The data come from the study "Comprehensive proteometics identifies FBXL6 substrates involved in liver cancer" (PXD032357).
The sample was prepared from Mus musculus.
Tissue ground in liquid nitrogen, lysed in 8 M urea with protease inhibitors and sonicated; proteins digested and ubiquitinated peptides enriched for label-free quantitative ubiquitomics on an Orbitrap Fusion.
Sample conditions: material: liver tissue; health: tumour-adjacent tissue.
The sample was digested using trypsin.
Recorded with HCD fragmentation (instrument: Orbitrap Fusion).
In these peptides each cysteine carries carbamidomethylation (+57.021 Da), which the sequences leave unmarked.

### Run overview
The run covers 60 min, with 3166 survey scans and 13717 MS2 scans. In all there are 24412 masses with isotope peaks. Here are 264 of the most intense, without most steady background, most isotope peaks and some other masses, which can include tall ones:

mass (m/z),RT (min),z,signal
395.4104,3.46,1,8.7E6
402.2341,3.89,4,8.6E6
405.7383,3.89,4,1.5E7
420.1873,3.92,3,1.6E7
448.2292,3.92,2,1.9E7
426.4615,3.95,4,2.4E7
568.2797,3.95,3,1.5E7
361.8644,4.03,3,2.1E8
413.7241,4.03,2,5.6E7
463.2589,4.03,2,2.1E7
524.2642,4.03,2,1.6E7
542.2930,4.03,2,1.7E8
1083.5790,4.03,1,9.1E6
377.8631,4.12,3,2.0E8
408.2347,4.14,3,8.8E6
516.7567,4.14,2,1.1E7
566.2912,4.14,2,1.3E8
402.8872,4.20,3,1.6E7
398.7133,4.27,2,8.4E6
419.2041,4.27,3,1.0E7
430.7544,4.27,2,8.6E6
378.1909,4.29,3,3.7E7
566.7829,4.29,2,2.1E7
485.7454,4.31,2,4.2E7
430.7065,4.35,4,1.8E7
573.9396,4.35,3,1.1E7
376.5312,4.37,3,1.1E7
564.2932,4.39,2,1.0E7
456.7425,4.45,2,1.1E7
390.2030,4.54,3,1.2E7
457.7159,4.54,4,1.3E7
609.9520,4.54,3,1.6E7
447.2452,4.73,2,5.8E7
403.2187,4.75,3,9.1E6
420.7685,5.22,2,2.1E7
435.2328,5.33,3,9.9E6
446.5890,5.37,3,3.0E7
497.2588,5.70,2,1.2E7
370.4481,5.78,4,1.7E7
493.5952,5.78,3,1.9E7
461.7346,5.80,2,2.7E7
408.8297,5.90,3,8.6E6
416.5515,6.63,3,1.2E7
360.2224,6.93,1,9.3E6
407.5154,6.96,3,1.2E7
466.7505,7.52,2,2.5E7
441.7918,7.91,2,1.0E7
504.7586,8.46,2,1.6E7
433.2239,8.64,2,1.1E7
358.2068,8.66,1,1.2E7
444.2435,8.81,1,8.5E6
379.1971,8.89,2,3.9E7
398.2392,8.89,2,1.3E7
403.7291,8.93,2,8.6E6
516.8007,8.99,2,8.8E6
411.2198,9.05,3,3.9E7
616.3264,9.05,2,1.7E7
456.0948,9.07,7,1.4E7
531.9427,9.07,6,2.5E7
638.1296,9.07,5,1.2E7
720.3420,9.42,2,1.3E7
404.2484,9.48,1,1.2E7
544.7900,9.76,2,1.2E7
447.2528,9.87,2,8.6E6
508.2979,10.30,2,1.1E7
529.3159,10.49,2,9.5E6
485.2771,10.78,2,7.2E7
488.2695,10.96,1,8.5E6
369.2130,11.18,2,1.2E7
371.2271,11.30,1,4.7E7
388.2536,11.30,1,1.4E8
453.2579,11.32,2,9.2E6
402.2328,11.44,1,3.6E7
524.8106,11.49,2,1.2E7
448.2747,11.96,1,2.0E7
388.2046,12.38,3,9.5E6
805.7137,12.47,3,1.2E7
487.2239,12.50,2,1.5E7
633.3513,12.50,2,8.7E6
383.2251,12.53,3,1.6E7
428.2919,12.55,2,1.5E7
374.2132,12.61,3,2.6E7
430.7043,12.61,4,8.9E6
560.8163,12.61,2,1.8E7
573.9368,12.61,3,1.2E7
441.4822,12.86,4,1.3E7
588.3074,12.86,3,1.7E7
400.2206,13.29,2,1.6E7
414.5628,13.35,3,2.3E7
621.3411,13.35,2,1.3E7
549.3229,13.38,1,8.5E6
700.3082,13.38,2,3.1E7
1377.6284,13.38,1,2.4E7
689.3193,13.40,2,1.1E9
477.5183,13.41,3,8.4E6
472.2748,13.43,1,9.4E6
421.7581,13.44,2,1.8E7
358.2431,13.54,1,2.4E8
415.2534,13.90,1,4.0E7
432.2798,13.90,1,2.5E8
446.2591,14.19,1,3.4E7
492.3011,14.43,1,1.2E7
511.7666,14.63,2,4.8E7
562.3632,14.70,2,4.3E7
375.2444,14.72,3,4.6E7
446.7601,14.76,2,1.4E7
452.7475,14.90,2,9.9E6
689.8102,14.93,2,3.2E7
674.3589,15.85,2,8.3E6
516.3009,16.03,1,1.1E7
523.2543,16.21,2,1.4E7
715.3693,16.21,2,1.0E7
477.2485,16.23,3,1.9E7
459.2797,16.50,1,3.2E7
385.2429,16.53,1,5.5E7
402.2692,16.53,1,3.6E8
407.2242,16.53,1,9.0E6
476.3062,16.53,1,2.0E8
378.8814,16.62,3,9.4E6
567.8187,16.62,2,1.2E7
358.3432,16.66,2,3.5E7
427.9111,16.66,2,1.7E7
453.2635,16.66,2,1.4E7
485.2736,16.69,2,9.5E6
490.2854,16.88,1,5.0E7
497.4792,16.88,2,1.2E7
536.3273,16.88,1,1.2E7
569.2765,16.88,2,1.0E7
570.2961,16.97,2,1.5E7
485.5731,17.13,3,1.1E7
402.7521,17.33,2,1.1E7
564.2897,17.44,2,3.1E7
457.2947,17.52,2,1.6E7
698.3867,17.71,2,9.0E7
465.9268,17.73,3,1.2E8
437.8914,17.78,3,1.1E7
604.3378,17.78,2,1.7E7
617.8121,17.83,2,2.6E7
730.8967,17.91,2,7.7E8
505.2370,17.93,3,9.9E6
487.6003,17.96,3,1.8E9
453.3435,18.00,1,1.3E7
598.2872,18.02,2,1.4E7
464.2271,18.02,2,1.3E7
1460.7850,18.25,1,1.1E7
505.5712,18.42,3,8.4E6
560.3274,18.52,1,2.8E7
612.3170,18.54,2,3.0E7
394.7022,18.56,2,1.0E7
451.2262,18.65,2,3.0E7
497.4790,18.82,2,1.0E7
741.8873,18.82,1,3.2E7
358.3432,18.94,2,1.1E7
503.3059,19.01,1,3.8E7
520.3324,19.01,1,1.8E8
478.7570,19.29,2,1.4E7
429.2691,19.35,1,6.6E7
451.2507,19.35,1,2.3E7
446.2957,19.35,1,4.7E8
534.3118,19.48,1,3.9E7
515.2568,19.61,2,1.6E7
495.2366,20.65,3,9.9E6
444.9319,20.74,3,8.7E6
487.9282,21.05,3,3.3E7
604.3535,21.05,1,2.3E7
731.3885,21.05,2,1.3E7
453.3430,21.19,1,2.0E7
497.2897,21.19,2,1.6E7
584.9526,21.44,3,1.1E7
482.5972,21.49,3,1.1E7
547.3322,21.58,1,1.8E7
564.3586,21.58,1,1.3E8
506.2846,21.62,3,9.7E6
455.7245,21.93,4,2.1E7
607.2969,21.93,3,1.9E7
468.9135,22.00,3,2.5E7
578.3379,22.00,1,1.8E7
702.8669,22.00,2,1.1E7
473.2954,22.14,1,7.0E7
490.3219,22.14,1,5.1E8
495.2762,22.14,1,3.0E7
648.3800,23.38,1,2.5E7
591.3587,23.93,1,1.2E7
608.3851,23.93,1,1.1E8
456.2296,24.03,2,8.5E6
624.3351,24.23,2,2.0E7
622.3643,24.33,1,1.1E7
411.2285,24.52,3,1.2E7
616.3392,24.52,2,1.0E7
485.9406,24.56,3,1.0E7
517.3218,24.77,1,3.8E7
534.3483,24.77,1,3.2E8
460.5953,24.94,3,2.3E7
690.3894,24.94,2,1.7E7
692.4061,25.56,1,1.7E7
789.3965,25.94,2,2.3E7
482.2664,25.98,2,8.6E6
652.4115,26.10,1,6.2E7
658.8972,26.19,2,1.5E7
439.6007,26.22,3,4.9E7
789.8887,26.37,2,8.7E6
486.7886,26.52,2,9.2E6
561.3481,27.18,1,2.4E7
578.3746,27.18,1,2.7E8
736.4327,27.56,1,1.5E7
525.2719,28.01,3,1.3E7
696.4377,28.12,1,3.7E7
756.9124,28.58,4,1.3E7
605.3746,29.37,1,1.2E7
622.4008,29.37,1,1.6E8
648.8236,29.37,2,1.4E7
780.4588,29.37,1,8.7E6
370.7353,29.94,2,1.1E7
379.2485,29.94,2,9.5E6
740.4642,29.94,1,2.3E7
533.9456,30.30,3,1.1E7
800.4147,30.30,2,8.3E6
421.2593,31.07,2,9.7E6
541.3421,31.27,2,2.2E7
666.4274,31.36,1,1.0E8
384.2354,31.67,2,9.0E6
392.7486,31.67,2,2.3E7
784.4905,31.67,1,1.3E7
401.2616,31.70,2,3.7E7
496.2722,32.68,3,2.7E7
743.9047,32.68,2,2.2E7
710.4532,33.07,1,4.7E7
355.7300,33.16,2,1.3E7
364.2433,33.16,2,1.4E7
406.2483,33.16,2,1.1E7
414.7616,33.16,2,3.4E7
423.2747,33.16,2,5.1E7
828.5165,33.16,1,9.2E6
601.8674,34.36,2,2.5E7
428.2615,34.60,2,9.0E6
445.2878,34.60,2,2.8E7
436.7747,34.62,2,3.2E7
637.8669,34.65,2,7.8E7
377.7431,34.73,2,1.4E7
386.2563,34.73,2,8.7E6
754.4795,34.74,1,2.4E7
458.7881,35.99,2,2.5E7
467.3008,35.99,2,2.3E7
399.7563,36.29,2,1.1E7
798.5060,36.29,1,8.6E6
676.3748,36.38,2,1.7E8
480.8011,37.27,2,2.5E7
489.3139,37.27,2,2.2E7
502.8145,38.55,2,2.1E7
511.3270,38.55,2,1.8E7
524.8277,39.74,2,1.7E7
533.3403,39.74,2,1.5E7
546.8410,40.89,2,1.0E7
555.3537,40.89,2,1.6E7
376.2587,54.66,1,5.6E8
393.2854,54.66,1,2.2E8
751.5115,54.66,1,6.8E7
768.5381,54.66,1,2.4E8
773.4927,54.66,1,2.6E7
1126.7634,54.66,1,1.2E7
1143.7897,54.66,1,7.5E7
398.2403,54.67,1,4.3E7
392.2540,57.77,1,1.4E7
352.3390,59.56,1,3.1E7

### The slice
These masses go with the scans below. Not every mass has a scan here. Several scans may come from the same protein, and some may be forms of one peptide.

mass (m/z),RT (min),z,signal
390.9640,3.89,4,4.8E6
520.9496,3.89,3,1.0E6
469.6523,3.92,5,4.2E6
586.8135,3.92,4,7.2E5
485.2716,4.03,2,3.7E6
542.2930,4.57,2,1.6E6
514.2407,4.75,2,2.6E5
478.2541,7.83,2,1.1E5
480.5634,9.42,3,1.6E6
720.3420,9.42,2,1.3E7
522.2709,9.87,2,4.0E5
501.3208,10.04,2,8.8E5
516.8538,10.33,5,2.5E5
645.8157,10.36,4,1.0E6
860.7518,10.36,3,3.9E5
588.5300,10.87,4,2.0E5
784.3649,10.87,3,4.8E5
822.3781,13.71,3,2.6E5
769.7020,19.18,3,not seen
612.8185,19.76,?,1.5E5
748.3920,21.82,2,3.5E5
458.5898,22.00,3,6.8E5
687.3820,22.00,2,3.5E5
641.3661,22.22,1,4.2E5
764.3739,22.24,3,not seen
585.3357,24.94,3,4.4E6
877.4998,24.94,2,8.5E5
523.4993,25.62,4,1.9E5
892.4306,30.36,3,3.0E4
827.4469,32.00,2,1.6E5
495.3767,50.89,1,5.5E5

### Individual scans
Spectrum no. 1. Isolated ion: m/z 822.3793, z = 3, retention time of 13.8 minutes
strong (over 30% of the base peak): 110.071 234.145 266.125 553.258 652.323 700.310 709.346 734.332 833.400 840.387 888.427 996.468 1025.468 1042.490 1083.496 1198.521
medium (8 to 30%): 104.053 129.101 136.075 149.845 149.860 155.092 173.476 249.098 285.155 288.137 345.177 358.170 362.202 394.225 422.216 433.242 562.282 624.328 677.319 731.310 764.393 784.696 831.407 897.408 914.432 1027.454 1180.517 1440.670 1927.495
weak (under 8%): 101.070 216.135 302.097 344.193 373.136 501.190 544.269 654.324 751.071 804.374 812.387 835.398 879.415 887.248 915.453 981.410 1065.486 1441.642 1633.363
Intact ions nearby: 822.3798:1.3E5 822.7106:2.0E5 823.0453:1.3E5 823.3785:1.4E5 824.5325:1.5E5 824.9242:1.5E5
Labelled peaks:
* 234.145 = y2
* 362.202 = y3
* 433.242 = y4
* 562.282 = y5
* 734.332 = y7
* 833.400 = y8
* 996.468 = y9
* 1083.496 = y10
* 1198.521 = y11
* 1440.670 = y12
* 266.125 = b2
* 422.216 = b4
* 553.258 = b5
* 652.323 = b6
* 709.346 = b7
* 840.387 = b8
* 897.408 = b9
* 1025.468 = b10
* 129.101 = y1-H2O
* 216.135 = y2-H2O
* 344.193 = y3-H2O
* 345.177 = y3-NH3
* 544.269 = y5-H2O
* 1065.486 = y10-H2O
* 1180.517 = y11-H2O
* 804.374 = y14-H2O 2+
* 249.098 = b2-NH3
* 624.328 = a6
* 812.387 = a8
* 285.155 = int. QGV
* 288.137 = int. GVM
* 302.097 = int. GDE
* 358.170 = int. K[GG]D
* 373.136 = int. GDEA
* 101.070 = imm. Q
* 104.053 = imm. M
* 110.071 = imm. H
* 136.075 = imm. Y
Putative peptide: HQGVMVGMGQK[GG]DSYVGDEAQSK, confident
Protein: Actin, cytoplasmic 2 (Actg1, P63260) (or a close relative)

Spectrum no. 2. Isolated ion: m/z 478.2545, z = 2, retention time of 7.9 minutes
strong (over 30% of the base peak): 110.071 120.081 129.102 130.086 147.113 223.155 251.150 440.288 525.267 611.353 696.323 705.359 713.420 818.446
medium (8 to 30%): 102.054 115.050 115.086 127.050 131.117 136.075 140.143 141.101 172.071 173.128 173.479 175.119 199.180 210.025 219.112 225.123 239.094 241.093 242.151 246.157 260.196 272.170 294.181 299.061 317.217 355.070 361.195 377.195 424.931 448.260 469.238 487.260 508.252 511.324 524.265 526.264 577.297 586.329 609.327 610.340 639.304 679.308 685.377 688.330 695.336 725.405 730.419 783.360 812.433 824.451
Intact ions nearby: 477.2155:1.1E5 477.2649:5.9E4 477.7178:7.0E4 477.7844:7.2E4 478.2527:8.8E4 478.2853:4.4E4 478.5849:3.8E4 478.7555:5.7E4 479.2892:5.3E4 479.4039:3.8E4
Labelled peaks:
* 147.113 = y1
* 260.196 = y2
* 317.217 = y3
* 448.260 = y4
* 577.297 = y5
* 705.359 = y6
* 818.446 = y7
* 251.150 = b2
* 508.252 = b4
* 639.304 = b5
* 696.323 = b6
* 129.102 = y1-H2O
* 130.086 = y1-NH3
* 688.330 = y6-NH3
* 361.195 = b3-H2O
* 223.155 = a2
* 102.054 = imm. E
* 110.071 = imm. H
Putative peptide: HLQEMGLK, confident
Protein: Alanine--glyoxylate aminotransferase (Agxt, O35423)

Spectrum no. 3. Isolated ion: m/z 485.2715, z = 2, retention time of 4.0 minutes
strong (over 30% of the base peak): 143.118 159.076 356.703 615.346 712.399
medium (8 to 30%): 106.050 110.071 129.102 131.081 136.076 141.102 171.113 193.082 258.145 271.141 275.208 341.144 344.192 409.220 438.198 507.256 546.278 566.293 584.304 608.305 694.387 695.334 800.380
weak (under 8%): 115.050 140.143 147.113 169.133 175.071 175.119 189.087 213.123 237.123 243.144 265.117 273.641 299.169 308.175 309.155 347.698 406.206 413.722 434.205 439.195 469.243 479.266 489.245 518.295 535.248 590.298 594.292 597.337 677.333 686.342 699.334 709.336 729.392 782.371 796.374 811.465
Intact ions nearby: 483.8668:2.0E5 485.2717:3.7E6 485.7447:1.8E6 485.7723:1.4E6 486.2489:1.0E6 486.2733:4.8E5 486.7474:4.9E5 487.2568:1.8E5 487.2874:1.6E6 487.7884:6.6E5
Labelled peaks:
* 147.113 = y1
* 275.208 = y2
* 518.295 = y5
* 615.346 = y6
* 308.175 = y6 2+
* 712.399 = y7
* 356.703 = y7 2+
* 811.465 = y8
* 159.076 = b2
* 258.145 = b3
* 695.334 = b8
* 129.102 = y1-H2O
* 597.337 = y6-H2O
* 299.169 = y6-H2O 2+
* 694.387 = y7-H2O
* 347.698 = y7-H2O 2+
* 131.081 = a2
* 341.144 = int. PGAD
* 438.198 = int. PPGAD
* 469.243 = int. PGADK
* 566.293 = int. PPGADK
Putative peptide: SAVPPGADKK, confident
Protein: Small ribosomal subunit protein eS10 (Rps10, P63325)

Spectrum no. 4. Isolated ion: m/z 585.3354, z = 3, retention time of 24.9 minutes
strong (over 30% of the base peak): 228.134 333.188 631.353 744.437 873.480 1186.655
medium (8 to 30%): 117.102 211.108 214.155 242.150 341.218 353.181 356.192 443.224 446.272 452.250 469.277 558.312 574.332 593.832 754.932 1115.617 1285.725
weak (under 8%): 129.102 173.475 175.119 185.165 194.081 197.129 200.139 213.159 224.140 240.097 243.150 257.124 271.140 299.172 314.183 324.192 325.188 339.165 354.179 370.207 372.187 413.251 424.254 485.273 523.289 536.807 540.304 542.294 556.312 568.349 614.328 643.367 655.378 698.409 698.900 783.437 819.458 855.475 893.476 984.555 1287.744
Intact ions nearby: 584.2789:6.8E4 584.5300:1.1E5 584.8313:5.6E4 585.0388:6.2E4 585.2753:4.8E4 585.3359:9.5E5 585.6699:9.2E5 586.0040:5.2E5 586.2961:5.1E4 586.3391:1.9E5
Labelled peaks:
* 175.119 = y1
* 333.188 = y3
* 446.272 = y4
* 574.332 = y5
* 631.353 = y6
* 744.437 = y7
* 873.480 = y8
* 1115.617 = y9
* 558.312 = y9 2+
* 1186.655 = y10
* 593.832 = y10 2+
* 1285.725 = y11
* 643.367 = y11 2+
* 228.134 = b2
* 356.192 = b3
* 469.277 = b4
* 568.349 = b5
* 614.328 = y6-NH3
* 855.475 = y8-H2O
* 754.932 = y13-H2O 2+
* 819.458 = y14-NH3 2+
* 211.108 = b2-NH3
* 339.165 = b3-NH3
* 452.250 = b4-NH3
* 200.139 = a2
* 185.165 = int. LV-CO
* 213.159 = int. LV
* 214.155 = int. QL-CO
* 242.150 = int. QL
* 257.124 = int. QQ
* 299.172 = int. LGQ
* 314.183 = int. AK[GG]
* 341.218 = int. QLV
* 354.179 = int. K[GG]E-H2O
* 370.207 = int. QQL
* 372.187 = int. K[GG]E
* 413.251 = int. VAK[GG]
* 443.224 = int. AK[GG]E
* 485.273 = int. K[GG]EL
* 542.294 = int. VAK[GG]E
* 556.312 = int. AK[GG]EL
Putative peptide: VQQLVAK[GG]ELGQIGTR, confident
Protein: Lipid droplet-regulating VLDL assembly factor AUP1 (Aup1, P70295)

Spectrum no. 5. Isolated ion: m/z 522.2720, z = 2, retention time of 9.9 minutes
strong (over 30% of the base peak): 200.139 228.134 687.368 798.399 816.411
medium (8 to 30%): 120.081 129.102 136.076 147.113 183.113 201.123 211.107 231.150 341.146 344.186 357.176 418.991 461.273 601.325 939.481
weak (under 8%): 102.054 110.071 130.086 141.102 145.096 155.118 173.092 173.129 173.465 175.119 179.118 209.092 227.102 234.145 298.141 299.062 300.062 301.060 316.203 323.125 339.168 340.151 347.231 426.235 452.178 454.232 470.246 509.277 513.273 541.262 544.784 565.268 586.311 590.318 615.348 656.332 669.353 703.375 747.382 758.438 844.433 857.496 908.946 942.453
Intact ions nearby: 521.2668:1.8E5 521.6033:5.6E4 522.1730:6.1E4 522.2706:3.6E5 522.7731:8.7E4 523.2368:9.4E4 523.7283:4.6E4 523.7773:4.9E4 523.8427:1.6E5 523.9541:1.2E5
Labelled peaks:
* 147.113 = y1
* 234.145 = y2
* 347.231 = y3
* 461.273 = y4
* 590.318 = y5
* 687.368 = y6
* 344.186 = y6 2+
* 816.411 = y7
* 228.134 = b2
* 357.176 = b3
* 454.232 = b4
* 129.102 = y1-H2O
* 130.086 = y1-NH3
* 669.353 = y6-H2O
* 798.399 = y7-H2O
* 211.107 = b2-NH3
* 339.168 = b3-H2O
* 340.151 = b3-NH3
* 565.268 = b5-H2O
* 200.139 = a2
* 426.235 = a4
* 513.273 = precursor-H2O 2+
* 173.129 = int. LS-CO
* 183.113 = int. LS-H2O
* 201.123 = int. LS
* 209.092 = int. EP-H2O
* 227.102 = int. EP
* 341.146 = int. PEN
* 541.262 = int. PENLS
* 102.054 = imm. E
Putative peptide: NLEPENLSK, confident
Protein: Microsomal triglyceride transfer protein large subunit (Mttp, O08601)

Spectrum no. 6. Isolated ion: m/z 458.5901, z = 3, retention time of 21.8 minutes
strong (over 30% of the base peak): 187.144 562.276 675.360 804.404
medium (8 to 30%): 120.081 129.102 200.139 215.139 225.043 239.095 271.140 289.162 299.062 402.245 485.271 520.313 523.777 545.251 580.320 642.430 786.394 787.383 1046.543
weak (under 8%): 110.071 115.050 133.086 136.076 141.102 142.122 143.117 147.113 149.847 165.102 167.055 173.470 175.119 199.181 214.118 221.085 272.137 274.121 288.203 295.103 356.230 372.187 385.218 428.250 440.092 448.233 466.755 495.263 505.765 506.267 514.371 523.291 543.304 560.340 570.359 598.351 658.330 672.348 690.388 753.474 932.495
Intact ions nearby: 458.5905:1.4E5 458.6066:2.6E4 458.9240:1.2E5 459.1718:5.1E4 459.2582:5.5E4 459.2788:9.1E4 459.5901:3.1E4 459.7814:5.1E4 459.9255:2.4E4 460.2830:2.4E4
Labelled peaks:
* 289.162 = y2
* 402.245 = y3
* 562.276 = y4
* 675.360 = y5
* 804.404 = y6
* 1046.543 = y7
* 523.777 = y7 2+
* 580.320 = y8 2+
* 215.139 = b2
* 570.359 = b4
* 543.304 = b8 2+
* 115.050 = y1-H2O
* 272.137 = y2-NH3
* 385.218 = y3-NH3
* 545.251 = y4-NH3
* 658.330 = y5-NH3
* 786.394 = y6-H2O
* 787.383 = y6-NH3
* 187.144 = a2
* 274.121 = int. IC
* 356.230 = int. LK[GG]
* 372.187 = int. K[GG]E
* 485.271 = int. LK[GG]E
Putative peptide: TLLK[GG]EICLRN, confident
Protein: Interferon-inducible GTPase 1 (Iigp1, Q9QZ85)

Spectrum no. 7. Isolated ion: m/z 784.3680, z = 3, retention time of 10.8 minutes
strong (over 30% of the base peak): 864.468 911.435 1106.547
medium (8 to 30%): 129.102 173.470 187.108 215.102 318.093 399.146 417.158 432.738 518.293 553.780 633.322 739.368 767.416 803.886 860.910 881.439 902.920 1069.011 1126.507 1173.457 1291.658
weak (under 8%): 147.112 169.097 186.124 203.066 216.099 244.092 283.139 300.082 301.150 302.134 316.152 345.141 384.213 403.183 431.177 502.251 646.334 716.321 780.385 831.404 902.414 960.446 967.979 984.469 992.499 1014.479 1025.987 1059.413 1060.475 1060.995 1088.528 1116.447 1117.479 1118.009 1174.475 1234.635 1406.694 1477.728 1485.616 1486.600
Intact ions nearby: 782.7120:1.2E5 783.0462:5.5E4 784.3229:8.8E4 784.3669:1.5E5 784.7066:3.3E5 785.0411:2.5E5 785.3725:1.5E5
Labelled peaks:
* 147.112 = y1
* 518.293 = y3
* 633.322 = y4
* 780.385 = y5
* 881.439 = y6
* 1106.547 = y8
* 553.780 = y8 2+
* 1234.635 = y9
* 1291.658 = y10
* 646.334 = y10 2+
* 1406.694 = y11
* 1477.728 = y12
* 739.368 = y12 2+
* 803.886 = y13 2+
* 860.910 = y14 2+
* 911.435 = y15 2+
* 967.979 = y16 2+
* 1069.011 = y18 2+
* 1126.507 = y19 2+
* 215.102 = b2
* 302.134 = b3
* 417.158 = b4
* 1117.479 = b11
* 129.102 = y1-H2O
* 1088.528 = y8-H2O
* 902.414 = y15-H2O 2+
* 902.920 = y15-NH3 2+
* 1060.475 = y18-NH3 2+
* 1118.009 = y19-NH3 2+
* 399.146 = b4-H2O
* 187.108 = a2
* 186.124 = int. GK
* 203.066 = int. DS
* 216.099 = int. TN
* 244.092 = int. NE
* 300.082 = int. DSD-H2O
* 301.150 = int. DGK
* 316.152 = int. SDI
* 318.093 = int. DSD
* 345.141 = int. TNE
* 431.177 = int. DSDI
* 831.404 = int. PQTFDK[GG]
Putative peptide: VDSDITNEADGKPQTFDK[GG]EK, confident
Protein: Interferon-inducible GTPase 1 (Iigp1, Q9QZ85)

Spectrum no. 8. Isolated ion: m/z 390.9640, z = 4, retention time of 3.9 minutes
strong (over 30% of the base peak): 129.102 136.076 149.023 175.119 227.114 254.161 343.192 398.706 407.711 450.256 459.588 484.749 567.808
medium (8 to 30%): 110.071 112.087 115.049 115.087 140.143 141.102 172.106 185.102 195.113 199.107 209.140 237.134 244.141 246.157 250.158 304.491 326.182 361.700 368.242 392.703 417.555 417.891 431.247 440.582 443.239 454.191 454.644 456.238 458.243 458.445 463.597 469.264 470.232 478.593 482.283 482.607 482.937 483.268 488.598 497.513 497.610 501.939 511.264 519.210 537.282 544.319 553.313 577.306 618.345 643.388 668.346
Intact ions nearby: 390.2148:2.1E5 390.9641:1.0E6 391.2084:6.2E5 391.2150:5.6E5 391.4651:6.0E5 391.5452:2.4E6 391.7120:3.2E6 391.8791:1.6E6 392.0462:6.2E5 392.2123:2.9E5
Labelled peaks:
* 175.119 = y1
* 246.157 = y2
* 172.106 = y3 2+
* 250.158 = y4 2+
* 343.192 = y6 2+
* 407.711 = y7 2+
* 456.238 = y8 2+
* 304.491 = y8 3+
* 484.749 = y9 2+
* 488.598 = y12 3+
* 254.161 = b2
* 326.182 = y3-NH3
* 482.283 = y4-NH3
* 668.346 = y6-NH3
* 398.706 = y7-H2O 2+
* 237.134 = b2-NH3
* 458.243 = b8-H2O 2+
* 112.087 = imm. R-NH3
Putative peptide: PRPK[GG]GPEGERPAR, confident
Protein: Small ribosomal subunit protein eS10 (Rps10, P63325)

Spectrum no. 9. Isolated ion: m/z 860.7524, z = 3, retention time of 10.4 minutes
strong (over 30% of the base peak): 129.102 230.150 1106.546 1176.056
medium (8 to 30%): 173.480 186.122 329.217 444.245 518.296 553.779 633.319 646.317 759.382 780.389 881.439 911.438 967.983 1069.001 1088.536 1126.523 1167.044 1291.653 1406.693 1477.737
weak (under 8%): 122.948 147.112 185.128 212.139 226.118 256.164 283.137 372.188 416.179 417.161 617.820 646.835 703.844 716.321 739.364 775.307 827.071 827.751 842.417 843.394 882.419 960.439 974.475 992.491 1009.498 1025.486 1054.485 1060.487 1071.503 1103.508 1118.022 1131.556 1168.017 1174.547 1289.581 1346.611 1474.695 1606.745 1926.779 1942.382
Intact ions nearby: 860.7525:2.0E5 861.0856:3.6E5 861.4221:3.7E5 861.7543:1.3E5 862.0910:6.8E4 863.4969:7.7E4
Compared with scan 7, the neutral mass is about 229.15 Da heavier. Recurring here: scan 7's y10, y11, y12, y12 2+, y15 2+, y16 2+, y18 2+ and y19 2+. Shifted by that mass: that scan's b2 to 444.245 (b4 here), b4 to 646.317 (b6 here), b11 to 1346.611 (b13 here).
Labelled peaks:
* 147.112 = y1
* 518.296 = y3
* 633.319 = y4
* 780.389 = y5
* 881.439 = y6
* 1009.498 = y7
* 1106.546 = y8
* 553.779 = y8 2+
* 617.820 = y9 2+
* 1291.653 = y10
* 1406.693 = y11
* 703.844 = y11 2+
* 1477.737 = y12
* 739.364 = y12 2+
* 1606.745 = y13
* 911.438 = y15 2+
* 967.983 = y16 2+
* 1025.486 = y17 2+
* 1069.001 = y18 2+
* 1126.523 = y19 2+
* 1176.056 = y20 2+
* 827.071 = y21 3+
* 230.150 = b2
* 329.217 = b3
* 444.245 = b4
* 646.317 = b6
* 759.382 = b7
* 974.475 = b9
* 1103.508 = b10
* 1174.547 = b11
* 1289.581 = b12
* 1346.611 = b13
* 1474.695 = b14
* 129.102 = y1-H2O
* 1088.536 = y8-H2O
* 1060.487 = y18-NH3 2+
* 1118.022 = y19-NH3 2+
* 1167.044 = y20-H2O 2+
* 212.139 = b2-H2O
* 842.417 = b8-H2O
* 843.394 = b8-NH3
* 186.122 = int. GK
* 226.118 = int. PQ
* 372.188 = int. K[GG]E
* 416.179 = int. TNEA
* 417.161 = int. VDSD
Putative peptide: TKVDSDITNEADGKPQTFDK[GG]EK, confident
Protein: Interferon-inducible GTPase 1 (Iigp1, Q9QZ85)

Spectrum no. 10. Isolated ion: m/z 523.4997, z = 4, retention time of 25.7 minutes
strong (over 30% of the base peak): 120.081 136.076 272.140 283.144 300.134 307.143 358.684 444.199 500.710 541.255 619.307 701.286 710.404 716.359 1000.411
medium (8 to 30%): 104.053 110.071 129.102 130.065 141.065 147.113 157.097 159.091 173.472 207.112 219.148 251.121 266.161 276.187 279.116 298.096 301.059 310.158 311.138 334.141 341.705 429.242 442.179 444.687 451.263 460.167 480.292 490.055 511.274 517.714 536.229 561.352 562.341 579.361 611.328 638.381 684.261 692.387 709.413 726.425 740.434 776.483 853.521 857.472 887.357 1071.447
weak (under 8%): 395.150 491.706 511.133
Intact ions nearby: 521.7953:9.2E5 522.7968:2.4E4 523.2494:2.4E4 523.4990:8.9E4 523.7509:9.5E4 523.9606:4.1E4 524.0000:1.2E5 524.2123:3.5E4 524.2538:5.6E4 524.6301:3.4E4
Labelled peaks:
* 147.113 = y1
* 307.143 = y2
* 444.199 = y3
* 541.255 = y4
* 701.286 = y5
* 887.357 = y6
* 1000.411 = y7
* 500.710 = y7 2+
* 334.141 = y7 3+
* 1071.447 = y8
* 536.229 = y8 2+
* 266.161 = b2
* 480.292 = b4
* 579.361 = b5
* 710.404 = b6
* 857.472 = b7
* 429.242 = b7 2+
* 129.102 = y1-H2O
* 684.261 = y5-NH3
* 561.352 = b5-H2O
* 562.341 = b5-NH3
* 692.387 = b6-H2O
* 251.121 = int. MF-CO
* 272.140 = int. P[Oxidation]W-CO
* 279.116 = int. MF
* 283.144 = int. FY-CO
* 298.096 = int. HC
* 300.134 = int. P[Oxidation]W
* 311.138 = int. FY
* 395.150 = int. CPH
* 442.179 = int. MFY
* 451.263 = int. HTLV
* 460.167 = int. P[Oxidation]WC
* 104.053 = imm. M
* 110.071 = imm. H
* 120.081 = imm. F
* 136.076 = imm. Y
* 159.091 = imm. W
Putative peptide: KHTLVMFYAP[Oxidation]WCPHCK, possible; else KHTLVMFYAPW[Oxidation]CPHCK, possible
Protein: Protein disulfide-isomerase A5 (Pdia5, Q921X9)

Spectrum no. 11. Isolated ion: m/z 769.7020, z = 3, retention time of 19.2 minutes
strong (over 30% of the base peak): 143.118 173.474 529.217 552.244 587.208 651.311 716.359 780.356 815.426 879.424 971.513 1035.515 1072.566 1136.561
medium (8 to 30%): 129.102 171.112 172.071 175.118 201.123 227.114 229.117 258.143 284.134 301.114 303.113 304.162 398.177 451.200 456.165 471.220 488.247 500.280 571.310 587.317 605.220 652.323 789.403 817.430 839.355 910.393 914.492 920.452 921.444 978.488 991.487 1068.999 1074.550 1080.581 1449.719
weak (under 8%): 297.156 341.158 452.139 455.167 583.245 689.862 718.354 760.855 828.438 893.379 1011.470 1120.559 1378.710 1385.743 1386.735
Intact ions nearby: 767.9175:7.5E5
Labelled peaks:
* 175.118 = y1
* 304.162 = y2
* 451.200 = y3
* 552.244 = y4
* 651.311 = y5
* 780.356 = y6
* 879.424 = y7
* 978.488 = y8
* 1035.515 = y9
* 1136.561 = y10
* 1378.710 = y11
* 689.862 = y11 2+
* 1449.719 = y12
* 789.403 = y14 2+
* 171.112 = b2
* 471.220 = b5
* 488.247 = y4-CH4SO
* 587.317 = y5-CH4SO
* 815.426 = y7-CH4SO
* 914.492 = y8-CH4SO
* 971.513 = y9-CH4SO
* 1072.566 = y10-CH4SO
* 1385.743 = y12-CH4SO
* 716.359 = y12-H2O 2+
* 583.245 = b6-NH3
* 839.355 = b9-H2O
* 910.393 = b10-H2O
* 143.118 = a2
* 172.071 = int. GN
* 201.123 = int. VT
* 229.117 = int. VE
* 258.143 = int. TGV
* 301.114 = int. GNE
* 500.280 = int. K[GG]TGV
* 1386.735 = y12-CH4SO 13C
Putative peptide: GIGNEEEGAAK[GG]TGVVEVTM[Oxidation]ER at M+1, confident
Protein: Interferon-inducible GTPase 1 (Iigp1, Q9QZ85)

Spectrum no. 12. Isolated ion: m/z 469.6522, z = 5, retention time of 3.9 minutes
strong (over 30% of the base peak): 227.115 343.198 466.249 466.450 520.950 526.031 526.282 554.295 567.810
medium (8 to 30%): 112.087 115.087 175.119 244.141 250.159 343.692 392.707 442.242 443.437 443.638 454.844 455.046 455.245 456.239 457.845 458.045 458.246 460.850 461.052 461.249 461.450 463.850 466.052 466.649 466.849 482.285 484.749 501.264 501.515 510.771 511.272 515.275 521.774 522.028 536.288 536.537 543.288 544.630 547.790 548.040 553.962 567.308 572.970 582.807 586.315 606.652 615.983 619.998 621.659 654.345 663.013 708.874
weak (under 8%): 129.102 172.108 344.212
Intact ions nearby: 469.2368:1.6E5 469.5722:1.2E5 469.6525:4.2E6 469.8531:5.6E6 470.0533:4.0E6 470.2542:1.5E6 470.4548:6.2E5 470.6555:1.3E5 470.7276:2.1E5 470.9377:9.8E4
Relative to scan 8, the neutral mass is about 783.40 Da heavier. Shared peaks include scan 8's y1, y3 2+, y4 2+, y8 2+ and y9 2+.
Labelled peaks:
* 175.119 = y1
* 172.108 = y3 2+
* 250.159 = y4 2+
* 456.239 = y8 2+
* 484.749 = y9 2+
* 654.345 = y11 2+
* 520.950 = y13 3+
* 244.141 = b2
* 392.707 = b7 2+
* 567.810 = b10 2+
* 553.962 = b14 3+
* 572.970 = b15 3+
* 615.983 = b16 3+
* 482.285 = y4-NH3
* 227.115 = b2-NH3
* 510.771 = b9-NH3 2+
* 708.874 = b12-NH3 2+
* 466.052 = precursor-H2O 5+
* 466.249 = precursor-NH3 5+
* 112.087 = imm. R-NH3
* 466.450 = precursor-NH3 5+ 13C
* 466.649 = precursor-NH3 5+ 13C2
* 466.849 = precursor-NH3 5+ 13C3
* 511.272 = b9-NH3 2+ 13C
* 554.295 = b14 3+ 13C
Putative peptide: SRPETGRPRPK[GG]GPEGERPAR, confident
Protein: Small ribosomal subunit protein eS10 (Rps10, P63325)

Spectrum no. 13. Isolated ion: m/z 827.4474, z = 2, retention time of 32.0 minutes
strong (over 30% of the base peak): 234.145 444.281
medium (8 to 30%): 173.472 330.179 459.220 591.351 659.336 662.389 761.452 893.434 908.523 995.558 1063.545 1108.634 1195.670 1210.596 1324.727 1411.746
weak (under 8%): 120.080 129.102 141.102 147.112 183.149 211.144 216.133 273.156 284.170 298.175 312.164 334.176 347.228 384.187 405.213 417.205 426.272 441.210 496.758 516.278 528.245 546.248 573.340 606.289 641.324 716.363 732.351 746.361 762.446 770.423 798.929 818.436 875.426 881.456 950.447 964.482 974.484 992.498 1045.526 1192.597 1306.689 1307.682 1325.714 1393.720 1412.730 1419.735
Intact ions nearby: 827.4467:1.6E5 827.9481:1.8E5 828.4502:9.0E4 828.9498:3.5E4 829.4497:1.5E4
Labelled peaks:
* 147.112 = y1
* 234.145 = y2
* 347.228 = y3
* 444.281 = y4
* 591.351 = y5
* 662.389 = y6
* 761.452 = y7
* 908.523 = y8
* 995.558 = y9
* 1108.634 = y10
* 1195.670 = y11
* 1324.727 = y12
* 1411.746 = y13
* 330.179 = b2
* 459.220 = b3
* 546.248 = b4
* 659.336 = b5
* 746.361 = b6
* 893.434 = b7
* 992.498 = b8
* 496.758 = b8 2+
* 1063.545 = b9
* 1210.596 = b10
* 1307.682 = b11
* 129.102 = y1-H2O
* 216.133 = y2-H2O
* 426.272 = y4-H2O
* 573.340 = y5-H2O
* 1306.689 = y12-H2O
* 1393.720 = y13-H2O
* 312.164 = b2-H2O
* 441.210 = b3-H2O
* 528.245 = b4-H2O
* 641.324 = b5-H2O
* 875.426 = b7-H2O
* 974.484 = b8-H2O
* 1045.526 = b9-H2O
* 1192.597 = b10-H2O
* 818.436 = precursor-H2O 2+
* 183.149 = int. PI-CO
* 211.144 = int. PI
* 298.175 = int. PIS
* 334.176 = int. SFV
* 405.213 = int. SFVA
* 120.080 = imm. F
Putative peptide: K[GG]SESLSFVAFPISK, confident
Protein: T-cell immunoglobulin and mucin domain-containing protein 2 (Timd2, Q8R183)

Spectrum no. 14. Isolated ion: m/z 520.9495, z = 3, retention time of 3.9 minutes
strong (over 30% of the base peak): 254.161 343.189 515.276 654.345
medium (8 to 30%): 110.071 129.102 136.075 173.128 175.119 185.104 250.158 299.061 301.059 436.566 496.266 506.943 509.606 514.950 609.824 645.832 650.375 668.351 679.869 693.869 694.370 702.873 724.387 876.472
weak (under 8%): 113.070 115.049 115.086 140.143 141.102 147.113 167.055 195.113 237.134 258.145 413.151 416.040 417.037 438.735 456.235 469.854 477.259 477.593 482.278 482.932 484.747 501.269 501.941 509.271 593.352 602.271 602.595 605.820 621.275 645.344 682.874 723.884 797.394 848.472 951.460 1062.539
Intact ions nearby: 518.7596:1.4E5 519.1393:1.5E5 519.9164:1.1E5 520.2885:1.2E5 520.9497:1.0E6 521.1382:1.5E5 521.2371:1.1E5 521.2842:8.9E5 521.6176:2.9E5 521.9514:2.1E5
Same neutral mass as scan 8, at another charge and at about the same time. The peaks in common include scan 8's b2, y1, y4 2+, y6 2+, y8 2+ and y9 2+.
Labelled peaks:
* 175.119 = y1
* 250.158 = y4 2+
* 343.189 = y6 2+
* 456.235 = y8 2+
* 484.747 = y9 2+
* 605.820 = y10 2+
* 654.345 = y11 2+
* 436.566 = y11 3+
* 254.161 = b2
* 593.352 = b4
* 650.375 = b5
* 876.472 = b7
* 438.735 = b7 2+
* 1062.539 = b9
* 609.824 = b10 2+
* 693.869 = b12 2+
* 482.278 = y4-NH3
* 668.351 = y6-NH3
* 797.394 = y7-NH3
* 951.460 = y9-NH3
* 645.344 = y11-H2O 2+
* 645.832 = y11-NH3 2+
* 723.884 = y12-NH3 2+
* 237.134 = b2-NH3
* 848.472 = a7
* 514.950 = precursor-H2O 3+
* 515.276 = precursor-NH3 3+
* 694.370 = b12 2+ 13C
* 724.387 = y12-NH3 2+ 13C
Putative peptide: PRPK[GG]GPEGERPAR, confident
Protein: Small ribosomal subunit protein eS10 (Rps10, P63325)

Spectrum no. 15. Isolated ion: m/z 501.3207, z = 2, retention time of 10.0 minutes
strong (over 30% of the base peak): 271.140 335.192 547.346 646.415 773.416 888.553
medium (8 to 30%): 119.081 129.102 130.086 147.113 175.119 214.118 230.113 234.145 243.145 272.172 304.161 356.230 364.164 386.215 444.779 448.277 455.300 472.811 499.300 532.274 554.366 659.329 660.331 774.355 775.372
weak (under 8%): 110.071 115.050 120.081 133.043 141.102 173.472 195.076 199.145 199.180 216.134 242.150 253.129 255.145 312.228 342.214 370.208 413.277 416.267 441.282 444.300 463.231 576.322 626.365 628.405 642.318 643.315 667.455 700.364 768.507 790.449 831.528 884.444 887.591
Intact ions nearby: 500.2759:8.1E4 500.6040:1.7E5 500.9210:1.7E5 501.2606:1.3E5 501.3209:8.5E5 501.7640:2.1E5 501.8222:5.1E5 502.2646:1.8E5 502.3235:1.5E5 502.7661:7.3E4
Labelled peaks:
* 147.113 = y1
* 234.145 = y2
* 335.192 = y3
* 448.277 = y4
* 547.346 = y5
* 646.415 = y6
* 888.553 = y7
* 444.779 = y7 2+
* 356.230 = b2
* 455.300 = b3
* 554.366 = b4
* 667.455 = b5
* 768.507 = b6
* 129.102 = y1-H2O
* 130.086 = y1-NH3
* 216.134 = y2-H2O
* 628.405 = y6-H2O
* 199.145 = int. VV
* 312.228 = int. VVI
* 342.214 = int. K[GG]V
* 413.277 = int. VVIT
* 441.282 = int. K[GG]VV
Putative peptide: LK[GG]VVITSK, confident
Protein: 1,4-alpha-glucan-branching enzyme (Gbe1, Q9D6Y9)

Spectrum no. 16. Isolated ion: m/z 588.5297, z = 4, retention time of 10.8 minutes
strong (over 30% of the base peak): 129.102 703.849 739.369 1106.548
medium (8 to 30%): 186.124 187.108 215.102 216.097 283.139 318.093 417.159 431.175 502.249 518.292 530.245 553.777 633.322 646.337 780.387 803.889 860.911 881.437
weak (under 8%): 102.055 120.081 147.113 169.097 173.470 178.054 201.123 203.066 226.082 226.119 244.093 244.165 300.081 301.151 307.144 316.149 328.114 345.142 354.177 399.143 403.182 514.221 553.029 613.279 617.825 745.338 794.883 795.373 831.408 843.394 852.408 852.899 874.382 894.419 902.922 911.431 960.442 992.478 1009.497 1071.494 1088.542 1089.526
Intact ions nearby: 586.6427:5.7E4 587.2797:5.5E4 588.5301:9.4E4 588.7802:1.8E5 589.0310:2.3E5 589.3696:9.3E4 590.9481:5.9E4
Same neutral mass as scan 7, at another charge and at about the same time. Shared peaks include that scan's y6, y8, y8 2+, y10 2+, y12 2+, y13 2+, y14 2+ and y15 2+.
Labelled peaks:
* 147.113 = y1
* 518.292 = y3
* 633.322 = y4
* 780.387 = y5
* 881.437 = y6
* 1009.497 = y7
* 1106.548 = y8
* 553.777 = y8 2+
* 617.825 = y9 2+
* 646.337 = y10 2+
* 703.849 = y11 2+
* 739.369 = y12 2+
* 803.889 = y13 2+
* 860.911 = y14 2+
* 911.431 = y15 2+
* 215.102 = b2
* 417.159 = b4
* 530.245 = b5
* 745.338 = b7
* 874.382 = b8
* 129.102 = y1-H2O
* 992.478 = y7-NH3
* 1088.542 = y8-H2O
* 1089.526 = y8-NH3
* 794.883 = y13-H2O 2+
* 795.373 = y13-NH3 2+
* 902.922 = y15-NH3 2+
* 613.279 = b6-H2O
* 187.108 = a2
* 502.249 = a5
* 186.124 = int. GK
* 203.066 = int. DS
* 216.097 = int. TN
* 226.082 = int. NE-H2O
* 226.119 = int. PQ
* 244.093 = int. NE
* 300.081 = int. DSD-H2O
* 301.151 = int. DGK
* 316.149 = int. SDI
* 318.093 = int. DSD
* 345.142 = int. TNE
* 431.175 = int. DSDI
* 102.055 = imm. E
* 120.081 = imm. F
Putative peptide: VDSDITNEADGKPQTFDK[GG]EK, confident
Protein: Interferon-inducible GTPase 1 (Iigp1, Q9QZ85)

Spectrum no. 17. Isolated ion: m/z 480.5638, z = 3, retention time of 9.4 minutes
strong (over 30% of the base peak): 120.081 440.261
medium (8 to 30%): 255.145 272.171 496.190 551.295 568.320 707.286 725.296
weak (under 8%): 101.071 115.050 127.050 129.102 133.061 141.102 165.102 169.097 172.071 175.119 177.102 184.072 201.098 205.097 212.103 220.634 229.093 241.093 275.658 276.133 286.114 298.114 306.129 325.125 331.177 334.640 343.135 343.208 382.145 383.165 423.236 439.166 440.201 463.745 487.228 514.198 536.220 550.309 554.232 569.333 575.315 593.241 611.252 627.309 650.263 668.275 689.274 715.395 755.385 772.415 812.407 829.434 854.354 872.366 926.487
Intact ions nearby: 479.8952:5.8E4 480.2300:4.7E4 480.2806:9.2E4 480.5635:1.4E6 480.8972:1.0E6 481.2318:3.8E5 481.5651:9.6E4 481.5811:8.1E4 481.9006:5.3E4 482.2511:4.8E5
Labelled peaks:
* 175.119 = y1
* 272.171 = y2
* 343.208 = y3
* 440.261 = y4
* 220.634 = y4 2+
* 568.320 = y5
* 715.395 = y6
* 772.415 = y7
* 829.434 = y8
* 926.487 = y9
* 463.745 = y9 2+
* 115.050 = b2
* 172.071 = b3
* 229.093 = b4
* 286.114 = b5
* 343.135 = b6
* 514.198 = b9
* 611.252 = b10
* 668.275 = b11
* 725.296 = b12
* 872.366 = b13
* 255.145 = y2-NH3
* 423.236 = y4-NH3
* 551.295 = y5-NH3
* 755.385 = y7-NH3
* 812.407 = y8-NH3
* 325.125 = b6-H2O
* 382.145 = b7-H2O
* 439.166 = b8-H2O
* 496.190 = b9-H2O
* 593.241 = b10-H2O
* 650.263 = b11-H2O
* 707.286 = b12-H2O
* 854.354 = b13-H2O
* 201.098 = a4
* 141.102 = int. PA-CO
* 169.097 = int. PA
* 177.102 = int. GF-CO
* 205.097 = int. GF
* 212.103 = int. GGP
* 276.133 = int. FQ
* 487.228 = int. PGGFQ
* 101.071 = imm. Q
* 120.081 = imm. F
Putative peptide: GGGGGGGGGPGGFQPAPR, confident
Protein: Transcriptional regulator protein Pur-beta (Purb, O35295)

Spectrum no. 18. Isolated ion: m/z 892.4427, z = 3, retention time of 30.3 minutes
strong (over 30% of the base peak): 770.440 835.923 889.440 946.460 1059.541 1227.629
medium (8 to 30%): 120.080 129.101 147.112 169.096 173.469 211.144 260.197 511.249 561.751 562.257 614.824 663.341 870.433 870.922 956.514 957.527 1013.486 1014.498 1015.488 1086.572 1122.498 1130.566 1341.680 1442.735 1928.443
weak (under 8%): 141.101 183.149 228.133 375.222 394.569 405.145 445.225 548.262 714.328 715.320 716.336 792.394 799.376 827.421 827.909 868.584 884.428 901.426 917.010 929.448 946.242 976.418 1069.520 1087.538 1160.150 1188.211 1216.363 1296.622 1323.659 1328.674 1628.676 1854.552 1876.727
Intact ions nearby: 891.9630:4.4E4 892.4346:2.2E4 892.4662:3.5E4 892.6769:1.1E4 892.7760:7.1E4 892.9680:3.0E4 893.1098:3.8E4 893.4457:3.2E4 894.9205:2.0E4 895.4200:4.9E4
Labelled peaks:
* 663.341 = y7
* 792.394 = y8
* 889.440 = y9
* 445.225 = y9 2+
* 946.460 = y10
* 1059.541 = y11
* 1130.566 = y12
* 1227.629 = y13
* 1341.680 = y14
* 405.145 = b3
* 1122.498 = b8
* 561.751 = b8 2+
* 929.448 = y10-NH3
* 1323.659 = y14-H2O
* 716.336 = b11-NH3 2+
* 141.101 = int. PA-CO
* 169.096 = int. PA
* 228.133 = int. LN
* 120.080 = imm. F
* 562.257 = b8 2+ 13C
Putative peptide: M[Oxidation]QEK[GG]QEAFVLNPAIGPEGLSGSSR, probable
Protein: Glucokinase regulatory protein (Gckr, Q91X44)

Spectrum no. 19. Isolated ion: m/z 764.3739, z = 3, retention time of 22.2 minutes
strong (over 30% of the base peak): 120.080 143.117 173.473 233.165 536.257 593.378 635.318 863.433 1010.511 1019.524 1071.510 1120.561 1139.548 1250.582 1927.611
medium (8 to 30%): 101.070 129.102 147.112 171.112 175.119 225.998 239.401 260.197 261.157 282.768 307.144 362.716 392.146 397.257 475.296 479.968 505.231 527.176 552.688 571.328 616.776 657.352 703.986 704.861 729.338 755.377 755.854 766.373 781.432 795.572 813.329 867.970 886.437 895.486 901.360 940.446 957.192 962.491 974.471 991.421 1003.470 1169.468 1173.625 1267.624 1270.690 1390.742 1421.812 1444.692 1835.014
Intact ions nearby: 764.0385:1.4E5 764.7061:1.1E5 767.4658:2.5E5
Labelled peaks:
* 175.119 = y1
* 536.257 = y4
* 635.318 = y5
* 863.433 = y7
* 962.491 = y8
* 1019.524 = y9
* 1120.561 = y10
* 171.112 = b2
* 755.377 = b15-NH3 2+
* 143.117 = a2
Putative peptide: GIGNEEEGAAK[GG]TGVVEVTMER at M+1, probable
Protein: Interferon-inducible GTPase 1 (Iigp1, Q9QZ85)

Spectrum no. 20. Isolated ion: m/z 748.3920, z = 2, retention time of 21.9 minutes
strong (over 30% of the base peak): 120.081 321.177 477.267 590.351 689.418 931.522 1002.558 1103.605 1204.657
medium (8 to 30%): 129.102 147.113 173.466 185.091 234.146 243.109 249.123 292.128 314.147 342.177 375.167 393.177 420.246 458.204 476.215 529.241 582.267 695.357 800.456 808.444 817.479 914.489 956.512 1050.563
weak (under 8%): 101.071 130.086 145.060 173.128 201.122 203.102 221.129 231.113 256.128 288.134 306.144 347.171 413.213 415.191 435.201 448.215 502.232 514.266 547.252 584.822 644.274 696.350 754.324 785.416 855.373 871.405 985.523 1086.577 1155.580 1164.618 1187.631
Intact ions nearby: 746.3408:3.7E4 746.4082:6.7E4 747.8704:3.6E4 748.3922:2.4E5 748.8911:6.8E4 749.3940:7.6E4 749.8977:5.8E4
Labelled peaks:
* 147.113 = y1
* 234.146 = y2
* 321.177 = y3
* 420.246 = y4
* 477.267 = y5
* 590.351 = y6
* 689.418 = y7
* 817.479 = y8
* 931.522 = y9
* 1002.558 = y10
* 1103.605 = y11
* 1204.657 = y12
* 145.060 = b2
* 292.128 = b3
* 393.177 = b4
* 129.102 = y1-H2O
* 130.086 = y1-NH3
* 800.456 = y8-NH3
* 914.489 = y9-NH3
* 985.523 = y10-NH3
* 1086.577 = y11-NH3
* 1187.631 = y12-NH3
* 375.167 = b4-H2O
* 476.215 = b5-H2O
* 547.252 = b6-H2O
* 185.091 = int. TT-H2O
* 203.102 = int. TT
* 221.129 = int. FT-CO
* 231.113 = int. FT-H2O
* 243.109 = int. NQ
* 249.123 = int. FT
* 288.134 = int. GFT-H2O
* 306.144 = int. GFT
* 314.147 = int. ANQ
* 342.177 = int. NQV
* 413.213 = int. ANQV
* 415.191 = int. TANQ
* 101.071 = imm. Q
* 120.081 = imm. F
Putative peptide: SGFTTANQVLGVSSK, confident
Protein: Microsomal triglyceride transfer protein large subunit (Mttp, O08601)

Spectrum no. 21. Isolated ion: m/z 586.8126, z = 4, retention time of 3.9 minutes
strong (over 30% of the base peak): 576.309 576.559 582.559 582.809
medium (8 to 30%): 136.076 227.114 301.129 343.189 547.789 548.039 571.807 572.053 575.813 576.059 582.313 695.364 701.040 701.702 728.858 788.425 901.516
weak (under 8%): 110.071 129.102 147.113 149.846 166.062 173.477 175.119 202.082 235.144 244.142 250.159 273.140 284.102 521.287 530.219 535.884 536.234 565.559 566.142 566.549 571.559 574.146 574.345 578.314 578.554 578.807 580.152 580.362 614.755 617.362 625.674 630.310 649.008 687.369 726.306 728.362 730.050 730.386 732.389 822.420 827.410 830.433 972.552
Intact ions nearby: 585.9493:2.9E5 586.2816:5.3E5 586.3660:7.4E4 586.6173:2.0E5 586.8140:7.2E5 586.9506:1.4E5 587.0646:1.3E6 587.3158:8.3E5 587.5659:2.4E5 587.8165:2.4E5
The same neutral mass as scan 12, at another charge and at about the same time. The peaks in common include that scan's b2, y1 and y4 2+.
Labelled peaks:
* 175.119 = y1
* 250.159 = y4 2+
* 343.189 = y6 2+
* 732.389 = y12 2+
* 625.674 = y16 3+
* 701.040 = y18 3+
* 244.142 = b2
* 830.433 = b14 2+
* 227.114 = b2-NH3
* 582.313 = precursor-H2O 4+
* 582.559 = precursor-NH3 4+
* 582.809 = precursor-NH3 4+ 13C
Putative peptide: SRPETGRPRPK[GG]GPEGERPAR, probable
Protein: Small ribosomal subunit protein eS10 (Rps10, P63325)

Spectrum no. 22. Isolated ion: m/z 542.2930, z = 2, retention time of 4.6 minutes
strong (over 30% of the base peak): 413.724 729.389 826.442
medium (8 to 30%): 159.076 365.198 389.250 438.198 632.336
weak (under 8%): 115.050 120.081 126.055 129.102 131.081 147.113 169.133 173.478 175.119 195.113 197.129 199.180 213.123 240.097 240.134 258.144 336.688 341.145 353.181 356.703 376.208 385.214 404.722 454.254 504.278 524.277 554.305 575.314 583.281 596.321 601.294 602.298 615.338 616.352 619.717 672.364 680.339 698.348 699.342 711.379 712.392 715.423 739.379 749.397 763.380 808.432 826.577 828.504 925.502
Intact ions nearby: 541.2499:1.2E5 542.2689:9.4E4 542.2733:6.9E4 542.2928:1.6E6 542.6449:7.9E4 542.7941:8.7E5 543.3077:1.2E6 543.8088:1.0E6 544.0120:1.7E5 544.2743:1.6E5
Against scan 3, the neutral mass is about 114.04 Da heavier. Recurring here: that scan's b2, b3 and y1. Shifted by that mass, divided by the ion's charge: that scan's y2 to 389.250, y5 to 632.336, y6 to 729.389, y6 2+ to 365.198, y7 to 826.442.
Labelled peaks:
* 147.113 = y1
* 389.250 = y2
* 504.278 = y3
* 575.314 = y4
* 632.336 = y5
* 729.389 = y6
* 365.198 = y6 2+
* 826.442 = y7
* 413.724 = y7 2+
* 925.502 = y8
* 159.076 = b2
* 258.144 = b3
* 129.102 = y1-H2O
* 711.379 = y6-H2O
* 808.432 = y7-H2O
* 404.722 = y7-H2O 2+
* 454.254 = y8-H2O 2+
* 240.134 = b3-H2O
* 131.081 = a2
* 169.133 = int. VP-CO
* 195.113 = int. PP
* 197.129 = int. VP
* 341.145 = int. PGAD
* 438.198 = int. PPGAD
* 583.281 = int. PGADK[GG]
* 680.339 = int. PPGADK[GG]
Putative peptide: SAVPPGADK[GG]K, confident
Protein: Small ribosomal subunit protein eS10 (Rps10, P63325)

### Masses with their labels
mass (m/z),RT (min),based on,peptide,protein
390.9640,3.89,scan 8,PRPK[GG]GPEGERPAR,Rps10
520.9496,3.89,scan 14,PRPK[GG]GPEGERPAR,Rps10
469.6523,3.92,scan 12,SRPETGRPRPK[GG]GPEGERPAR,Rps10
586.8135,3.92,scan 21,SRPETGRPRPK[GG]GPEGERPAR,Rps10
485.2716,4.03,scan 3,SAVPPGADKK,Rps10
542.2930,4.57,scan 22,SAVPPGADK[GG]K,Rps10
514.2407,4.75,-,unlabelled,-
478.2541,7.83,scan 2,HLQEMGLK,Agxt
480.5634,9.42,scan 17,GGGGGGGGGPGGFQPAPR,Purb
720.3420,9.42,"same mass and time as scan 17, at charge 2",GGGGGGGGGPGGFQPAPR,Purb
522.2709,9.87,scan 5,NLEPENLSK,Mttp
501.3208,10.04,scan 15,LK[GG]VVITSK,Gbe1
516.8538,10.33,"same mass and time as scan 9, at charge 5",TKVDSDITNEADGKPQTFDK[GG]EK,Iigp1
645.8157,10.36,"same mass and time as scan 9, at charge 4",TKVDSDITNEADGKPQTFDK[GG]EK,Iigp1
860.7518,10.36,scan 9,TKVDSDITNEADGKPQTFDK[GG]EK,Iigp1
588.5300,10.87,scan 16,VDSDITNEADGKPQTFDK[GG]EK,Iigp1
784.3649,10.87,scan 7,VDSDITNEADGKPQTFDK[GG]EK,Iigp1
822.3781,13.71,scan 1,HQGVMVGMGQK[GG]DSYVGDEAQSK,Actg1 (or a close relative)
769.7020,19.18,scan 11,GIGNEEEGAAK[GG]TGVVEVTM[Oxidation]ER at M+1,Iigp1
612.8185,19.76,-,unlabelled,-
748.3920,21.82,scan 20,SGFTTANQVLGVSSK,Mttp
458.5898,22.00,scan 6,TLLK[GG]EICLRN,Iigp1
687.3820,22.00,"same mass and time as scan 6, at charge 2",TLLK[GG]EICLRN,Iigp1
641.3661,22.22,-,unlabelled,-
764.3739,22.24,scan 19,GIGNEEEGAAK[GG]TGVVEVTMER at M+1,Iigp1
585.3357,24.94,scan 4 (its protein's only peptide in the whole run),VQQLVAK[GG]ELGQIGTR,Aup1 (rests on one peptide)
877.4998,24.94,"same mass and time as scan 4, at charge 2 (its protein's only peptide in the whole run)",VQQLVAK[GG]ELGQIGTR,Aup1 (rests on one peptide)
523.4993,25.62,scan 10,KHTLVMFYAP[Oxidation]WCPHCK (site uncertain),Pdia5
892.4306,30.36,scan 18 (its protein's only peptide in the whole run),M[Oxidation]QEK[GG]QEAFVLNPAIGPEGLSGSSR,Gckr (rests on one peptide)
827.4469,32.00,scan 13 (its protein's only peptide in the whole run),K[GG]SESLSFVAFPISK,Timd2 (rests on one peptide)
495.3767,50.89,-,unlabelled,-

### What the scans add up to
- Scans 3, 8, 12, 14, 21 and 22: 3 peptides of Small ribosomal subunit protein eS10 (Rps10, P63325). These scans cover residues 97-116 and 130-139 of its 165 residues.
- Scans 5 and 20: 2 peptides of Microsomal triglyceride transfer protein large subunit (Mttp, O08601). These scans cover residues 199-213 and 314-322 of its 894 residues.
- Scans 6, 7, 9, 11, 16 and 19: 4 peptides of Interferon-inducible GTPase 1 (Iigp1, Q9QZ85). These scans cover residues 91-111, 183-204 and 404-413 of its 413 residues.